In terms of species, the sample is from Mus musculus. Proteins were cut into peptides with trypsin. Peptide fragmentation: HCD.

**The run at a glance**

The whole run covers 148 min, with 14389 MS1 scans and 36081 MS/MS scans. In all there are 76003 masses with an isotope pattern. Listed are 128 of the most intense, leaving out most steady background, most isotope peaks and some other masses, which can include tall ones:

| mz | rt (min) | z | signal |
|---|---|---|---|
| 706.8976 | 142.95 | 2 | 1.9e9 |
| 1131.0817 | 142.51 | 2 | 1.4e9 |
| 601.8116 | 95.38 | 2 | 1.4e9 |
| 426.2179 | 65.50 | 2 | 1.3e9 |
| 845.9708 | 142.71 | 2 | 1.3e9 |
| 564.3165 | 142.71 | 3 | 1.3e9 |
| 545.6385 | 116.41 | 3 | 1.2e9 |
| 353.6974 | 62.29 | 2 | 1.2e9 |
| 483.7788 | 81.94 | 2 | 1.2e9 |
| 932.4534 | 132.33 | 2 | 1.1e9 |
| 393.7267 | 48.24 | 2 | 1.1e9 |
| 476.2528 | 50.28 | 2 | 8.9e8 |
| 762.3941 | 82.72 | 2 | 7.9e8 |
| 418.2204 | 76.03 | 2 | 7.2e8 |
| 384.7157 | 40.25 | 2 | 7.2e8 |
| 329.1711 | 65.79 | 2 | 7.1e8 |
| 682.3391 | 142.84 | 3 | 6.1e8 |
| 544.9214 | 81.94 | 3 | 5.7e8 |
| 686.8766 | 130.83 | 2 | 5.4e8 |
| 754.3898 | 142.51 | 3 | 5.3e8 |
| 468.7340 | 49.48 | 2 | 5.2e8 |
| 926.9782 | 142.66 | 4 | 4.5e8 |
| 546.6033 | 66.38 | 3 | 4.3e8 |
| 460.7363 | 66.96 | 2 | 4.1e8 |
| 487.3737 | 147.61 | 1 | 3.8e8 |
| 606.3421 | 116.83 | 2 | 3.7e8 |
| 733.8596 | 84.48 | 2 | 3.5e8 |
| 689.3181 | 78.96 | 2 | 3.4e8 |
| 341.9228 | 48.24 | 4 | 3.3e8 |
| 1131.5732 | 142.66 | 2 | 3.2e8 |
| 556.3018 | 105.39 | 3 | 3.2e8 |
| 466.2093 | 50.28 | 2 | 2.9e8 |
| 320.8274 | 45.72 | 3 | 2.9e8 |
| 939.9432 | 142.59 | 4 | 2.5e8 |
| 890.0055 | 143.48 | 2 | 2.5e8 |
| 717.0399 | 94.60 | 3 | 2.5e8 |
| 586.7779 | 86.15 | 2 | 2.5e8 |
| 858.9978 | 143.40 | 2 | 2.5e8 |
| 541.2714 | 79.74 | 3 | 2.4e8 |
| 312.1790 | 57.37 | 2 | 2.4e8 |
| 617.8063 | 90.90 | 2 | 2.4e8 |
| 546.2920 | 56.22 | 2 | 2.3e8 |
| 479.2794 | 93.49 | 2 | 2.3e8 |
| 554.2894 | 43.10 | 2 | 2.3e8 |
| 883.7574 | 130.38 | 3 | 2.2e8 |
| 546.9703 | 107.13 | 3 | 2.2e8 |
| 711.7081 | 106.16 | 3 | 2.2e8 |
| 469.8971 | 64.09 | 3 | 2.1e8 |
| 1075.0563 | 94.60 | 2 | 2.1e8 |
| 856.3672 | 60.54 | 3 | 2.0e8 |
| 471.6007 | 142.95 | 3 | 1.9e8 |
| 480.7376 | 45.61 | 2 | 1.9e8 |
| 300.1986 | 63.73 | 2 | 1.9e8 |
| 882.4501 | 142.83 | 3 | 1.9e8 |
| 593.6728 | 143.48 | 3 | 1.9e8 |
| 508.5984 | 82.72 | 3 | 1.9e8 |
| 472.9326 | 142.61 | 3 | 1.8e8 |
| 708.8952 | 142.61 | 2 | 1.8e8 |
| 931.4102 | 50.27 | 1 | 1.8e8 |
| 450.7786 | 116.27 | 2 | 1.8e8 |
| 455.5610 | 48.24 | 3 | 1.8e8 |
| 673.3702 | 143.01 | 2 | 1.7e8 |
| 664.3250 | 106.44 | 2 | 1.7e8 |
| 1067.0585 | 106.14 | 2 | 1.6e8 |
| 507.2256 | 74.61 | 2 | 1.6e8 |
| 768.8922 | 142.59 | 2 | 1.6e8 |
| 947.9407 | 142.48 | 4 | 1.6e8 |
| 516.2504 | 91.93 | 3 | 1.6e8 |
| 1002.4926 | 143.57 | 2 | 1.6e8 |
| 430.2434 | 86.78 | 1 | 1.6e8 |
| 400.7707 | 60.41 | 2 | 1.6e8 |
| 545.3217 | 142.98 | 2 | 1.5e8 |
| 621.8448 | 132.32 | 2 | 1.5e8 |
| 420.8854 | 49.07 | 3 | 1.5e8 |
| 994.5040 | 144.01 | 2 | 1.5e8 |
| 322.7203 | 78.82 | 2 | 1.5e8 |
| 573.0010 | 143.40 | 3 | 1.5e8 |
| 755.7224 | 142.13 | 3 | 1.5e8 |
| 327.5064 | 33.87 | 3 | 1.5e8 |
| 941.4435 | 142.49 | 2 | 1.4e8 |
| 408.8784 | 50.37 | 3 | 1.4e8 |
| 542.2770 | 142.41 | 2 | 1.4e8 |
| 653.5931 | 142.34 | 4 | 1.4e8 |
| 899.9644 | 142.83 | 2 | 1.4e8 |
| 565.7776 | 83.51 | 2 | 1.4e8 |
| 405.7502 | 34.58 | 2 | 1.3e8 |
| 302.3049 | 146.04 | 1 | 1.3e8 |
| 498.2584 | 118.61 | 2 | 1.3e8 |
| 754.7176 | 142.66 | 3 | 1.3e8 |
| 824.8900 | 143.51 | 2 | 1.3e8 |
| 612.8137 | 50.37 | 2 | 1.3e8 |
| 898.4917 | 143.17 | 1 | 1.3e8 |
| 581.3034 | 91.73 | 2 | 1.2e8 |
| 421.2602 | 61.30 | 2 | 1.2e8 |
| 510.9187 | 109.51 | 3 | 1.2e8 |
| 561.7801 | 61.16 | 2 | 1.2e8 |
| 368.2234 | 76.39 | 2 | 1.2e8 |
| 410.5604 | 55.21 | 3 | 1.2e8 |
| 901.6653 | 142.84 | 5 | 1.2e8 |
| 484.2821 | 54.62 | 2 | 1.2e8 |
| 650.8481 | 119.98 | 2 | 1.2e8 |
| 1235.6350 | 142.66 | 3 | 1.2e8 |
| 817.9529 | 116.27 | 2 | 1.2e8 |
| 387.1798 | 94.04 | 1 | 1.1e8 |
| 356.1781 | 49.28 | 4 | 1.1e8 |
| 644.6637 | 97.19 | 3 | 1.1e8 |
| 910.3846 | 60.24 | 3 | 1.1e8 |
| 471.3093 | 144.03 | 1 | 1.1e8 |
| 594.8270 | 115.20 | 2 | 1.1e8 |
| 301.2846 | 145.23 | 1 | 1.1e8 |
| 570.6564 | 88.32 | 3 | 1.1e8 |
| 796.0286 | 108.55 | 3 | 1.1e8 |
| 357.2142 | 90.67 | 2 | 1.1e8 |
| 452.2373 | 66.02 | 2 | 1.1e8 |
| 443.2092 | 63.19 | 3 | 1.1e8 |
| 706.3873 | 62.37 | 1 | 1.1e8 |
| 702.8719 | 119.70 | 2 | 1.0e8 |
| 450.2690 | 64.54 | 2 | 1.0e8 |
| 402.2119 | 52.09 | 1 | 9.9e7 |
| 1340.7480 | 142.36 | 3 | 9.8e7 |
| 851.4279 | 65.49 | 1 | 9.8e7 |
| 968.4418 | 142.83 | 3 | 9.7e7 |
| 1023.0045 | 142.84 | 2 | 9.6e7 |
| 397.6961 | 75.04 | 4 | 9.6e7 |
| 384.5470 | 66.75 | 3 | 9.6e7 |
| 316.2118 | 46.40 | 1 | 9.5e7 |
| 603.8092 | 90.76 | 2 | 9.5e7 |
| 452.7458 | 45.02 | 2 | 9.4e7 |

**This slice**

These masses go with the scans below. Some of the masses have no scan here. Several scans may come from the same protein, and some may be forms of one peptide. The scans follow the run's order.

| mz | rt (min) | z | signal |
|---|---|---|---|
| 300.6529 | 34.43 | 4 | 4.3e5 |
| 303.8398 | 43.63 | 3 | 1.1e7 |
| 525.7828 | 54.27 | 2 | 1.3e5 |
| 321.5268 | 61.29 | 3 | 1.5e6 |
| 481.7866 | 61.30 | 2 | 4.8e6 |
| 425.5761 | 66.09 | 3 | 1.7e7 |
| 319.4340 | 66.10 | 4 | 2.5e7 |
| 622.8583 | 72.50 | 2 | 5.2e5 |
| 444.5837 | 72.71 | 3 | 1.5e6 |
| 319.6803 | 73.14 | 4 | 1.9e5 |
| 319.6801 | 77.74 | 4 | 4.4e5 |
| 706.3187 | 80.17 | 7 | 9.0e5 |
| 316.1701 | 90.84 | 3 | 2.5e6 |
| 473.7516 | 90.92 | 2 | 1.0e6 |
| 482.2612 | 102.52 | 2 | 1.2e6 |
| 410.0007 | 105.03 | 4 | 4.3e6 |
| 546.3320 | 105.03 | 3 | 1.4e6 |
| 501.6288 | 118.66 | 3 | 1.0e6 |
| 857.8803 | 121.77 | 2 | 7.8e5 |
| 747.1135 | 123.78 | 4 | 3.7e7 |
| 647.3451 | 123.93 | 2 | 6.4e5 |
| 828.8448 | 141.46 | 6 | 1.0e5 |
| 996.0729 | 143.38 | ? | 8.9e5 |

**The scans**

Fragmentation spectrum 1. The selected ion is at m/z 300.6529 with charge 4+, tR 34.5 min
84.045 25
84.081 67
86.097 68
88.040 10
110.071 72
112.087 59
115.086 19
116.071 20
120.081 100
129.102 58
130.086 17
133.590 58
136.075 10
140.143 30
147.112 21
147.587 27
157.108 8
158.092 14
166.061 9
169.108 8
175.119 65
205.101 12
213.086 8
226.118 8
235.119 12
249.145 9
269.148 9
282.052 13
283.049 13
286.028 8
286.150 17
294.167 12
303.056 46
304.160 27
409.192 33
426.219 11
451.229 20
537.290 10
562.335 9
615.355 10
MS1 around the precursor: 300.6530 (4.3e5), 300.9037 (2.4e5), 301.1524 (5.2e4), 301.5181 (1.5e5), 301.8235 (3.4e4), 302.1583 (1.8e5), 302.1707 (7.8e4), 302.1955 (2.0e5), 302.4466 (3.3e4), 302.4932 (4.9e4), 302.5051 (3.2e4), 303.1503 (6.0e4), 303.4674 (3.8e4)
Fragment annotation: 175.119 -> y1+; 304.160 -> y2+; 451.229 -> y3+; 226.118 -> y3++; 294.167 -> b2+; 147.587 -> b2++; 409.192 -> b3+; 205.101 -> b3++; 537.290 -> b4+; 269.148 -> b4++; 157.108 -> y1-H2O+; 158.092 -> y1-NH3+; 286.150 -> y2-H2O+; 213.086 -> int PD; 84.045 -> imm. E-H2O; 84.081 -> imm. K-NH3; 88.040 -> imm. D; 110.071 -> imm. H; 112.087 -> imm. R-NH3; 120.081 -> imm. F
Peptide candidates: {"RHDKPDFER": "99%"}

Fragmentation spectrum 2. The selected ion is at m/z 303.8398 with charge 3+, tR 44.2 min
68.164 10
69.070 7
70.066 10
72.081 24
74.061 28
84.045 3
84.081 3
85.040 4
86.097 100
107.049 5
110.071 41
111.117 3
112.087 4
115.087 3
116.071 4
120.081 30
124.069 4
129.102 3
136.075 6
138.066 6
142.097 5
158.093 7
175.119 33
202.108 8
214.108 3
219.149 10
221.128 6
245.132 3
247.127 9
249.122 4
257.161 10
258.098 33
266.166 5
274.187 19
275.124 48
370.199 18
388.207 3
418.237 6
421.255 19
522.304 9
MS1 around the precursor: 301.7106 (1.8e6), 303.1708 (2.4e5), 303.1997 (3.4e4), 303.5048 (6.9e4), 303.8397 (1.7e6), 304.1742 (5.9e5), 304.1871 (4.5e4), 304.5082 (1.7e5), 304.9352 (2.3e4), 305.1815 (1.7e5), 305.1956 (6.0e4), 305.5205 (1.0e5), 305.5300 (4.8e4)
Fragment annotation: 175.119 -> y1+; 274.187 -> y2+; 421.255 -> y3+; 522.304 -> y4+; 275.124 -> b2+; 138.066 -> b2++; 388.207 -> b3+; 245.132 -> b4++; 158.093 -> y1-NH3+; 257.161 -> y2-NH3+; 370.199 -> b3-H2O+; 247.127 -> a2+; 221.128 -> int TF-CO; 249.122 -> int TF; 72.081 -> imm. V; 74.061 -> imm. T; 86.097 -> imm. L/I; 110.071 -> imm. H; 112.087 -> imm. R-NH3; 120.081 -> imm. F
Peptide candidates: {"HHITFVR": "99%"}

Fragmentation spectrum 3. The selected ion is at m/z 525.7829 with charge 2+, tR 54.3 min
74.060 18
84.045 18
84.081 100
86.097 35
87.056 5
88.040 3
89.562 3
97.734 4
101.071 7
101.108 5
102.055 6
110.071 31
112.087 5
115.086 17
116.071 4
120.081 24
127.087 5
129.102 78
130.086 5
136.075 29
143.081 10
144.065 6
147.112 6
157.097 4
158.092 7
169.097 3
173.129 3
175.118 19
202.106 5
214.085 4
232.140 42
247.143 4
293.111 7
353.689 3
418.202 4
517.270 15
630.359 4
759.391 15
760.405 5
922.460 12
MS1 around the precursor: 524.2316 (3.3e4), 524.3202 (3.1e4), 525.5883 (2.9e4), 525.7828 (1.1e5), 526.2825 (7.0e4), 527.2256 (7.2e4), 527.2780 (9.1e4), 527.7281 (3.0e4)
Fragment annotation: 175.118 -> y1+; 232.140 -> y2+; 418.202 -> y4+; 517.270 -> y5+; 630.359 -> y6+; 759.391 -> y7+; 922.460 -> y8+; 158.092 -> y1-NH3+; 101.108 -> a1+; 84.045 -> imm. E-H2O; 84.081 -> imm. K-NH3; 86.097 -> imm. L/I; 88.040 -> imm. D; 102.055 -> imm. E; 112.087 -> imm. R-NH3; 136.075 -> imm. Y
Peptide candidates: {"KYEIVADGR": "99%"}

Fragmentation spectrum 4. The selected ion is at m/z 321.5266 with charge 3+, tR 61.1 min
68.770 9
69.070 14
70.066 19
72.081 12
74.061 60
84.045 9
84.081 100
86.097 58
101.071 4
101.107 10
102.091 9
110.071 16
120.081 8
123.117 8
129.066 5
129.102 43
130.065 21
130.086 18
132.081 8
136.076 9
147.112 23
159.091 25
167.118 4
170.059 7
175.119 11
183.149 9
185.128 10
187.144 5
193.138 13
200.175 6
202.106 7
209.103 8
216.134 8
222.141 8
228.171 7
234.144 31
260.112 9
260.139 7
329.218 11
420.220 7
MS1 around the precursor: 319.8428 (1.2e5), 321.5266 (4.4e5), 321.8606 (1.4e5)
Fragment annotation: 147.112 -> y1+; 74.061 -> y1++; 234.144 -> y2+; 420.220 -> y3+; 228.171 -> b2+; 329.218 -> b3+; 129.102 -> y1-H2O+; 130.086 -> y1-NH3+; 216.134 -> y2-H2O+; 101.107 -> a1+; 200.175 -> a2+; 72.081 -> imm. V; 84.081 -> imm. K-NH3; 86.097 -> imm. L/I; 159.091 -> imm. W
Peptide candidates: {"KVTITWSK": "99%"}

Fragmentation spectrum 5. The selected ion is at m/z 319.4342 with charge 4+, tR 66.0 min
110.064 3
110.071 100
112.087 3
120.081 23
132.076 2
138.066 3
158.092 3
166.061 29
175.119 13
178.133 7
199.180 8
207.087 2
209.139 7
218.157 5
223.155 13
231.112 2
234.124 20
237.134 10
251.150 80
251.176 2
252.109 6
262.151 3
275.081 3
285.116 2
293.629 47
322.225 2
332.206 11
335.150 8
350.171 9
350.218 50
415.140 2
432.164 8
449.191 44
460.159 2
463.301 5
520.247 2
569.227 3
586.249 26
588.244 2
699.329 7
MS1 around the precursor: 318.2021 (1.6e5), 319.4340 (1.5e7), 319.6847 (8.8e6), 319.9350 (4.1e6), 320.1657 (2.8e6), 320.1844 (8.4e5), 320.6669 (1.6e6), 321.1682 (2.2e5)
Fragment annotation: 175.119 -> y1+; 335.150 -> y2+; 449.191 -> y3+; 586.249 -> y4+; 293.629 -> y4++; 699.329 -> y5+; 350.171 -> y5++; 251.150 -> b2+; 350.218 -> b3+; 463.301 -> b4+; 158.092 -> y1-NH3+; 432.164 -> y3-NH3+; 569.227 -> y4-NH3+; 285.116 -> y4-NH3++; 332.206 -> b3-H2O+; 223.155 -> a2+; 322.225 -> a3+; 209.139 -> int HV-CO; 237.134 -> int HV; 252.109 -> int HN; 275.081 -> int NC(+57.02); 110.071 -> imm. H; 112.087 -> imm. R-NH3
Peptide candidates: {"IHVLILHNC(+57.02)R": "99%"}

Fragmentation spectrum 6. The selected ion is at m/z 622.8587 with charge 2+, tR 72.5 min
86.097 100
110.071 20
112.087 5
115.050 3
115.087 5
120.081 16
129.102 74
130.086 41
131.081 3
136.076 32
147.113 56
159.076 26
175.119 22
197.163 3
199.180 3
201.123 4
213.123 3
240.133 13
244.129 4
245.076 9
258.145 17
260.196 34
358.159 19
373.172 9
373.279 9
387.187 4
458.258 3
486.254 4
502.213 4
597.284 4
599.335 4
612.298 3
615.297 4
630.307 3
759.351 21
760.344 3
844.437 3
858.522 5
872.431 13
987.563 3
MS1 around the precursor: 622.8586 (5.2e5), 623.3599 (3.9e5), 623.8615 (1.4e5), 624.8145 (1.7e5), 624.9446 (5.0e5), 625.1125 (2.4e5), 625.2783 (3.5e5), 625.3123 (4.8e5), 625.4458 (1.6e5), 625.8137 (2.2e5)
Fragment annotation: 147.113 -> y1+; 260.196 -> y2+; 373.279 -> y3+; 858.522 -> y7+; 987.563 -> y8+; 159.076 -> b2+; 258.145 -> b3+; 387.187 -> b4+; 630.307 -> b6+; 759.351 -> b7+; 872.431 -> b8+; 129.102 -> y1-H2O+; 130.086 -> y1-NH3+; 240.133 -> b3-H2O+; 612.298 -> b6-H2O+; 131.081 -> a2+; 844.437 -> a8+; 244.129 -> int KD; 245.076 -> int DE; 358.159 -> int DEI; 373.172 -> int EKD; 486.254 -> int KDEI; 502.213 -> int EKDE; 86.097 -> imm. L/I
Peptide candidates: {"TGVEKDEIILK": "99%"}

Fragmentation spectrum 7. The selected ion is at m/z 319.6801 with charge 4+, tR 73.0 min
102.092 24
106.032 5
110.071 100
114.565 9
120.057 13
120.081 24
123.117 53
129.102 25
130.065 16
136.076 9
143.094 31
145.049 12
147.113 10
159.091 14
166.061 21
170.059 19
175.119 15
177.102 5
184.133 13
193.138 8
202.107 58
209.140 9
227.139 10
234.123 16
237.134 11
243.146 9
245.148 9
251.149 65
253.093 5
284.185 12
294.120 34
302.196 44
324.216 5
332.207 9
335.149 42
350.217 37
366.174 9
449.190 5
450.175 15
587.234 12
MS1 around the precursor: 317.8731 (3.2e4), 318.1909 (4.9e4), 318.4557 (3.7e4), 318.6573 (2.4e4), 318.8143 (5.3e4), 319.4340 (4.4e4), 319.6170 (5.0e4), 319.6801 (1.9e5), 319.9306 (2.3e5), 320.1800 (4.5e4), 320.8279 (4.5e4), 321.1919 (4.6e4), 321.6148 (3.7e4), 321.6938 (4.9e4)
Compared with scan 5, this peptide measures about 0.98 Da heavier. Shared peaks include that scan's b2+, b3+, y1+ and y2+. Shifted by that mass, divided by the ion's charge: that scan's y3+ to 450.175, y4+ to 587.234, y4++ to 294.120.
Fragment annotation: 175.119 -> y1+; 335.149 -> y2+; 450.175 -> y3+; 587.234 -> y4+; 294.120 -> y4++; 251.149 -> b2+; 350.217 -> b3+; 332.207 -> b3-H2O+; 366.174 -> int LHN(+0.98); 110.071 -> imm. H
Peptide candidates: {"IHVLILHN(+0.98)C(+57.02)R": "99%"}

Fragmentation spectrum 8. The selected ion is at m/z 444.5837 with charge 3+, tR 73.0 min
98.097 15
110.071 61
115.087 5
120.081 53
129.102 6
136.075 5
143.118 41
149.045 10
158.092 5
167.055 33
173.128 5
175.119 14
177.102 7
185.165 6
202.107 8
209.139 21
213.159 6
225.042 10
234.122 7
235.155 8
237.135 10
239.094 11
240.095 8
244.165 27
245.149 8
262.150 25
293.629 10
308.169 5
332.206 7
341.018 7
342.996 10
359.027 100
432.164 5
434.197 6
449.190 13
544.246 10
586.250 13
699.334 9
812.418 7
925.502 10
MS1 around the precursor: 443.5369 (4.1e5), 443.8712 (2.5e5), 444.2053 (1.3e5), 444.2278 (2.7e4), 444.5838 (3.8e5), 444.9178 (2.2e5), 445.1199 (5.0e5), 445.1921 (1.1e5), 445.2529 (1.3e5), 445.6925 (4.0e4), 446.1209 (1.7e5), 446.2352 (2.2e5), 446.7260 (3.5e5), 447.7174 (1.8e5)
Compared with scan 5, this peptide measures about 57.02 Da heavier. Shared peaks include scan 5's y1+, y3+, y4+, y4++ and y5+. Shifted by that mass: scan 5's b2+ to 308.169.
Fragment annotation: 175.119 -> y1+; 449.190 -> y3+; 586.250 -> y4+; 293.629 -> y4++; 699.334 -> y5+; 812.418 -> y6+; 925.502 -> y7+; 308.169 -> b2+; 158.092 -> y1-NH3+; 432.164 -> y3-NH3+; 143.118 -> a1+; 110.071 -> imm. H
Peptide candidates: {"(+57.02)-IHVLILHNC(+57.02)R": "65%", "IH(+57.02)VLILHNC(+57.02)R": "10%"}

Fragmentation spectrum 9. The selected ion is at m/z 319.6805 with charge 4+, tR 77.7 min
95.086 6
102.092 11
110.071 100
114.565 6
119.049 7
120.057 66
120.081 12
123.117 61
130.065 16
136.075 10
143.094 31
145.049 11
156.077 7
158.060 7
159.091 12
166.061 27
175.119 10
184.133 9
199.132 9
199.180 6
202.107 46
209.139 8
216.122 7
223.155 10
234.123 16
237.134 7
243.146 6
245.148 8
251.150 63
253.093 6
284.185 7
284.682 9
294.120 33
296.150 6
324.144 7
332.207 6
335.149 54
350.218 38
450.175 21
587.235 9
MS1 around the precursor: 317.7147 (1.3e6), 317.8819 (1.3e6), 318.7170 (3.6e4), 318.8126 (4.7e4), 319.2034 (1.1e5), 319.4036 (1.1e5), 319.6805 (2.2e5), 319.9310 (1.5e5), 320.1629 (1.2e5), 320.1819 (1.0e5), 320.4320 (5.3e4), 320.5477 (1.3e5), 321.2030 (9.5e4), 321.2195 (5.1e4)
Same precursor as scan 7, but 5 min later. The peaks in common include scan 7's b2+, b3+, y1+, y2+, y3+, y4+ and y4++.
Fragment annotation: 175.119 -> y1+; 335.149 -> y2+; 450.175 -> y3+; 587.235 -> y4+; 294.120 -> y4++; 251.150 -> b2+; 350.218 -> b3+; 332.207 -> b3-H2O+; 223.155 -> a2+; 209.139 -> int HV-CO; 237.134 -> int HV; 253.093 -> int HN(+0.98); 110.071 -> imm. H
Peptide candidates: {"IHVLILHN(+0.98)C(+57.02)R": "99%"}

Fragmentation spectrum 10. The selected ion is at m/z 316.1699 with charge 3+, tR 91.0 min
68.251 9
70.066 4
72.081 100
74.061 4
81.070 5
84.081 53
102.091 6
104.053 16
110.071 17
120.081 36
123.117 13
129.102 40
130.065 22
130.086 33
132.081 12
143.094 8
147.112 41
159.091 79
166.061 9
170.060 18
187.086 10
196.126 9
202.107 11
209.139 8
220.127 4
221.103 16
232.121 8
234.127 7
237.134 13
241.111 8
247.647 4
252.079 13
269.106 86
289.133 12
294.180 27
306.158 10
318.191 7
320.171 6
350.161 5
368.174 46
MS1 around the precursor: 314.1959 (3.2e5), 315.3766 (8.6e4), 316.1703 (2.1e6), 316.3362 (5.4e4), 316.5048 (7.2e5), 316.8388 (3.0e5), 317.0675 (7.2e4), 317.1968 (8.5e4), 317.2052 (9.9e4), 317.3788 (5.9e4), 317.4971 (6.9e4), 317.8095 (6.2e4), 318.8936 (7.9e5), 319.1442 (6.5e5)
Fragment annotation: 147.112 -> y1+; 74.061 -> y1++; 294.180 -> y2+; 269.106 -> b2+; 368.174 -> b3+; 234.127 -> b4++; 129.102 -> y1-H2O+; 130.086 -> y1-NH3+; 232.121 -> y3-NH3++; 350.161 -> b3-H2O+; 241.111 -> a2+; 209.139 -> int HV-CO; 237.134 -> int HV; 72.081 -> imm. V; 84.081 -> imm. K-NH3; 104.053 -> imm. M; 110.071 -> imm. H; 120.081 -> imm. F; 159.091 -> imm. W
Peptide candidates: {"MHVVWFK": "98%"}

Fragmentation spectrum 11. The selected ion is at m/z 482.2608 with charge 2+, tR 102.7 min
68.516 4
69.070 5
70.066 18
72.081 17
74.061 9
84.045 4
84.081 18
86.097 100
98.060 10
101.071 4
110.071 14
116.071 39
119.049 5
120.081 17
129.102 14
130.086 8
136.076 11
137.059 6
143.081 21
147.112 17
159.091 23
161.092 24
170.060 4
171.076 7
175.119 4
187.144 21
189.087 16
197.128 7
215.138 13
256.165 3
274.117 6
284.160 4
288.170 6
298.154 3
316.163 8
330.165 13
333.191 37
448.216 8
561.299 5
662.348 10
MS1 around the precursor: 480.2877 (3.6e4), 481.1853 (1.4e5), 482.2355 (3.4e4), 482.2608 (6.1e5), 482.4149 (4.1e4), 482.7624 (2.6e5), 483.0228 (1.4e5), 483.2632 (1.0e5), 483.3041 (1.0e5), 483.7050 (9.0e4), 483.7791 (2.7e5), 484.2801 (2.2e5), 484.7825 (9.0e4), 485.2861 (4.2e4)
Fragment annotation: 147.112 -> y1+; 333.191 -> y2+; 448.216 -> y3+; 561.299 -> y4+; 662.348 -> y5+; 189.087 -> b2+; 129.102 -> y1-H2O+; 130.086 -> y1-NH3+; 316.163 -> y2-NH3+; 171.076 -> b2-H2O+; 284.160 -> b3-H2O+; 161.092 -> a2+; 187.144 -> int TI-CO; 197.128 -> int TI-H2O; 215.138 -> int TI; 330.165 -> int TLD; 74.061 -> imm. T; 84.081 -> imm. K-NH3; 86.097 -> imm. L/I; 159.091 -> imm. W
Peptide candidates: {"STITLDWK": "99%"}

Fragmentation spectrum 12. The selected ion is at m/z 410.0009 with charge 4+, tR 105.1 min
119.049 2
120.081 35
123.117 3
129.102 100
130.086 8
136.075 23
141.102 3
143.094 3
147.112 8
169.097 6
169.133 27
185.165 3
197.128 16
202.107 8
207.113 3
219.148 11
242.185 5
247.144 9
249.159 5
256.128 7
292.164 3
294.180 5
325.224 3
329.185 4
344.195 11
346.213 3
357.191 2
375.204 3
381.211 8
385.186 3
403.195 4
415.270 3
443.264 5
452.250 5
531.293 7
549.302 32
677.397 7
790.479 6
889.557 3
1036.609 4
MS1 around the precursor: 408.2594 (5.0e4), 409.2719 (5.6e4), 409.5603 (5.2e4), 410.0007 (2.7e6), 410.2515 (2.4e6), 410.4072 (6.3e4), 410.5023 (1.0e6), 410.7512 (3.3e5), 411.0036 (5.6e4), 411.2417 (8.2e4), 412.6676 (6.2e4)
Fragment annotation: 147.112 -> y1+; 294.180 -> y2+; 381.211 -> y3+; 452.250 -> y4+; 549.302 -> y5+; 677.397 -> y6+; 790.479 -> y7+; 889.557 -> y8+; 1036.609 -> y9+; 346.213 -> y9+++; 129.102 -> y1-H2O+; 130.086 -> y1-NH3+; 531.293 -> y5-H2O+; 249.159 -> a2+; 256.128 -> int PAS; 325.224 -> int KPV; 344.195 -> int PVF; 403.195 -> int PASF; 443.264 -> int PVFV; 120.081 -> imm. F; 136.075 -> imm. Y
Peptide candidates: {"LYKPVFVLKPASFK": "99%"}

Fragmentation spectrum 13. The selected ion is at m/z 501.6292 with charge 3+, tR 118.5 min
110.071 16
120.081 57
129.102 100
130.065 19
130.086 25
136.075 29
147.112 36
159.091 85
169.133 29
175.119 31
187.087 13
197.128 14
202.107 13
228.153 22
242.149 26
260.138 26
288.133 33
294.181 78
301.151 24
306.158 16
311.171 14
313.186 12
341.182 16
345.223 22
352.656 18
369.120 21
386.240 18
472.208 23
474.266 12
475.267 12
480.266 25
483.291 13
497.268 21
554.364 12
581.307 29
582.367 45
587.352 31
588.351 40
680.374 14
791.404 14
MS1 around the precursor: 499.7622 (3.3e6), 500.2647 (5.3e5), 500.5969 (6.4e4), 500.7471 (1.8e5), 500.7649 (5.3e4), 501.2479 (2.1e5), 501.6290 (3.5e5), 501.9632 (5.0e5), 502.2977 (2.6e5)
Fragment annotation: 147.112 -> y1+; 294.181 -> y2+; 581.307 -> y4+; 680.374 -> y5+; 386.240 -> b4+; 483.291 -> b5+; 242.149 -> b5++; 129.102 -> y1-H2O+; 130.086 -> y1-NH3+; 791.404 -> y6-NH3+; 169.133 -> int PV-CO; 197.128 -> int PV; 260.138 -> int TW-CO; 288.133 -> int TW; 341.182 -> int GSPV; 120.081 -> imm. F; 159.091 -> imm. W
Peptide candidates: {"LKGSPVIQVTWFK": "99%"}

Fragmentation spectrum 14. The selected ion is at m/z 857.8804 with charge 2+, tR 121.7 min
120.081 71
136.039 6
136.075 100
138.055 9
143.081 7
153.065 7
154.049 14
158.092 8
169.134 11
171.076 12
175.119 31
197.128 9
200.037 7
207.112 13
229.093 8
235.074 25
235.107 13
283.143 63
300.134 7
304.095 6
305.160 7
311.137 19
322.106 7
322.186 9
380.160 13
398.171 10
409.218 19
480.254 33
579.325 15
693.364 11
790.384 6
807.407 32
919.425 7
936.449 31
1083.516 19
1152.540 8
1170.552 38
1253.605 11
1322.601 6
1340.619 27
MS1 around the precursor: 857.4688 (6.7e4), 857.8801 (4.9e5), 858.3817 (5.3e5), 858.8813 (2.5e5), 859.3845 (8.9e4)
Fragment annotation: 175.119 -> y1+; 322.186 -> y2+; 409.218 -> y3+; 480.254 -> y4+; 579.325 -> y5+; 693.364 -> y6+; 807.407 -> y7+; 936.449 -> y8+; 1083.516 -> y9+; 1170.552 -> y10+; 311.137 -> b2+; 398.171 -> b3+; 158.092 -> y1-NH3+; 305.160 -> y2-NH3+; 790.384 -> y7-NH3+; 919.425 -> y8-NH3+; 1152.540 -> y10-H2O+; 1340.619 -> y12-CH4SO+; 380.160 -> b3-H2O+; 283.143 -> a2+; 207.112 -> int FS-CO; 229.093 -> int NN; 235.074 -> int SM(+15.99); 235.107 -> int FS; 304.095 -> int SM(+15.99)S-H2O; 322.106 -> int SM(+15.99)S; 120.081 -> imm. F; 136.075 -> imm. Y
Peptide candidates: {"YFSM(+15.99)SFENNVASFR": "99%"}

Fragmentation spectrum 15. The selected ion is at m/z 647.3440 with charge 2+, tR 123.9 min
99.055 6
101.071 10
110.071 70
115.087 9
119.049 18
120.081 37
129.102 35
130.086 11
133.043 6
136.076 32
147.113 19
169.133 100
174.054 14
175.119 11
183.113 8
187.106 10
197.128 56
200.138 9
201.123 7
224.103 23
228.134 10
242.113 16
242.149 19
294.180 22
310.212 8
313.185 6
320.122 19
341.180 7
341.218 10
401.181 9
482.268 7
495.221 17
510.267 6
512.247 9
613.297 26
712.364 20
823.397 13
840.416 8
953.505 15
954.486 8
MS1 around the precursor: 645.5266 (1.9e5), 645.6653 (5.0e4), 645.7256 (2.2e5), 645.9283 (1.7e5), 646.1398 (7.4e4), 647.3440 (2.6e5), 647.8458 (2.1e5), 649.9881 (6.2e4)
Fragment annotation: 147.113 -> y1+; 294.180 -> y2+; 512.247 -> y3+; 613.297 -> y4+; 712.364 -> y5+; 840.416 -> y6+; 953.505 -> y7+; 242.113 -> b3+; 341.180 -> b4+; 129.102 -> y1-H2O+; 130.086 -> y1-NH3+; 495.221 -> y3-NH3+; 823.397 -> y6-NH3+; 224.103 -> b3-H2O+; 313.185 -> a4+; 310.212 -> int PVI; 341.218 -> int VIQ; 101.071 -> imm. Q; 120.081 -> imm. F
Peptide candidates: {"GSPVIQVTW(+31.99)FK": "90%"}

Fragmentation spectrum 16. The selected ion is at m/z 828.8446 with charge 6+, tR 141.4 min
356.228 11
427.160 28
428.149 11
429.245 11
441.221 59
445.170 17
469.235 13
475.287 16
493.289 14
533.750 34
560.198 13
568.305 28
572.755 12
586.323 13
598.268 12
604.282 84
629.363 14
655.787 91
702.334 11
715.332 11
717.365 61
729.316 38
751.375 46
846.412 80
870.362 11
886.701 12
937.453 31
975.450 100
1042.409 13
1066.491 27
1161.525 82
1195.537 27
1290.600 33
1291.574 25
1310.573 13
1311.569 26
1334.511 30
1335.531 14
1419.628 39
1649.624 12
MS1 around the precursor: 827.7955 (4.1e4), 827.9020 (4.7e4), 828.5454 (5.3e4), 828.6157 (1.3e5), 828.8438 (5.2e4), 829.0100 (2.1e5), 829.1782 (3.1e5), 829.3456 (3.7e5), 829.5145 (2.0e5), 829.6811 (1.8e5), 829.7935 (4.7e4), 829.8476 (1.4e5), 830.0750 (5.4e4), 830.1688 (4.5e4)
Fragment annotation: 441.221 -> y3+; 604.282 -> y4+; 717.365 -> y5+; 846.412 -> y6+; 975.450 -> y7+; 1161.525 -> y8+; 1290.600 -> y9+; 1419.628 -> y10+; 356.228 -> b3+; 493.289 -> b4+; 751.375 -> b6+; 937.453 -> b7+; 469.235 -> b7++; 1066.491 -> b8+; 533.750 -> b8++; 1195.537 -> b9+; 598.268 -> b9++; 1310.573 -> b10+; 655.787 -> b10++; 729.316 -> b11++; 572.755 -> y8-NH3++; 475.287 -> b4-H2O+; 427.160 -> int EEW-H2O; 445.170 -> int EEW; 560.198 -> int WEED
Peptide candidates: {"KQVHEEWEEDFEEGQEYYEREEGYDEGEEEWEEIYHER": "90%"}

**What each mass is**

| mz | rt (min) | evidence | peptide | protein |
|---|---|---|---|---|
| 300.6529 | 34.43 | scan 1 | RHDKPDFER | Ttn |
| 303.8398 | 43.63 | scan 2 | HHITFVR | Ttn |
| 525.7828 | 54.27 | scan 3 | KYEIVADGR | Ttn |
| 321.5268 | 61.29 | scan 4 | KVTITWSK | Ttn |
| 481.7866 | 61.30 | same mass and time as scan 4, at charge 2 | KVTITWSK | Ttn |
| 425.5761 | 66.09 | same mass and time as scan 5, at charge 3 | IHVLILHNC(+57.02)R | Ttn |
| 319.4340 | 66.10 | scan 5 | IHVLILHNC(+57.02)R | Ttn |
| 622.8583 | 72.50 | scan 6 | TGVEKDEIILK | Ttn |
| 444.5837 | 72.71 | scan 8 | (+57.02)-IHVLILHNC(+57.02)R (uncertain) | Ttn, if the peptide is right |
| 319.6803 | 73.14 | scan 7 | IHVLILHN(+0.98)C(+57.02)R | Ttn |
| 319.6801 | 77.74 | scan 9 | IHVLILHN(+0.98)C(+57.02)R | Ttn |
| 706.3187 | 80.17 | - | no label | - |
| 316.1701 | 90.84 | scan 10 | MHVVWFK | Ttn |
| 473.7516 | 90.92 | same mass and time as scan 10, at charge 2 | MHVVWFK | Ttn |
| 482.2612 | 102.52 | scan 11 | STITLDWK | Ttn |
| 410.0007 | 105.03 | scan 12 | LYKPVFVLKPASFK | Ttn |
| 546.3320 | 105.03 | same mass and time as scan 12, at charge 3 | LYKPVFVLKPASFK | Ttn |
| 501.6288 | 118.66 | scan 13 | LKGSPVIQVTWFK | Ttn |
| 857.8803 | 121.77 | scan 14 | YFSM(+15.99)SFENNVASFR | Ttn |
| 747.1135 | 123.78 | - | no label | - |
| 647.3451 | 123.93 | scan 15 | GSPVIQVTW(+31.99)FK | Ttn |
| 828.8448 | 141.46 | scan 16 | KQVHEEWEEDFEEGQEYYEREEGYDEGEEEWEEIYHER | Ttn |
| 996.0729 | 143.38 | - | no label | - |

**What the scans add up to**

- Scans 1, 2, 3, 4, 5, 6, 7, 9, 10, 11, 12, 13, 14, 15 and 16: 13 peptides of Titin (Ttn, A2ASS6). These scans cover residues 1460-1473, 4560-4567, 4649-4661, 6074-6087, 7579-7585, 9997-10034, 13391-13397, 13462-13472, 13949-13958, 14118-14126, 17098-17105 and 17124-17132 of its 35213 residues. Scan 8 may belong here too.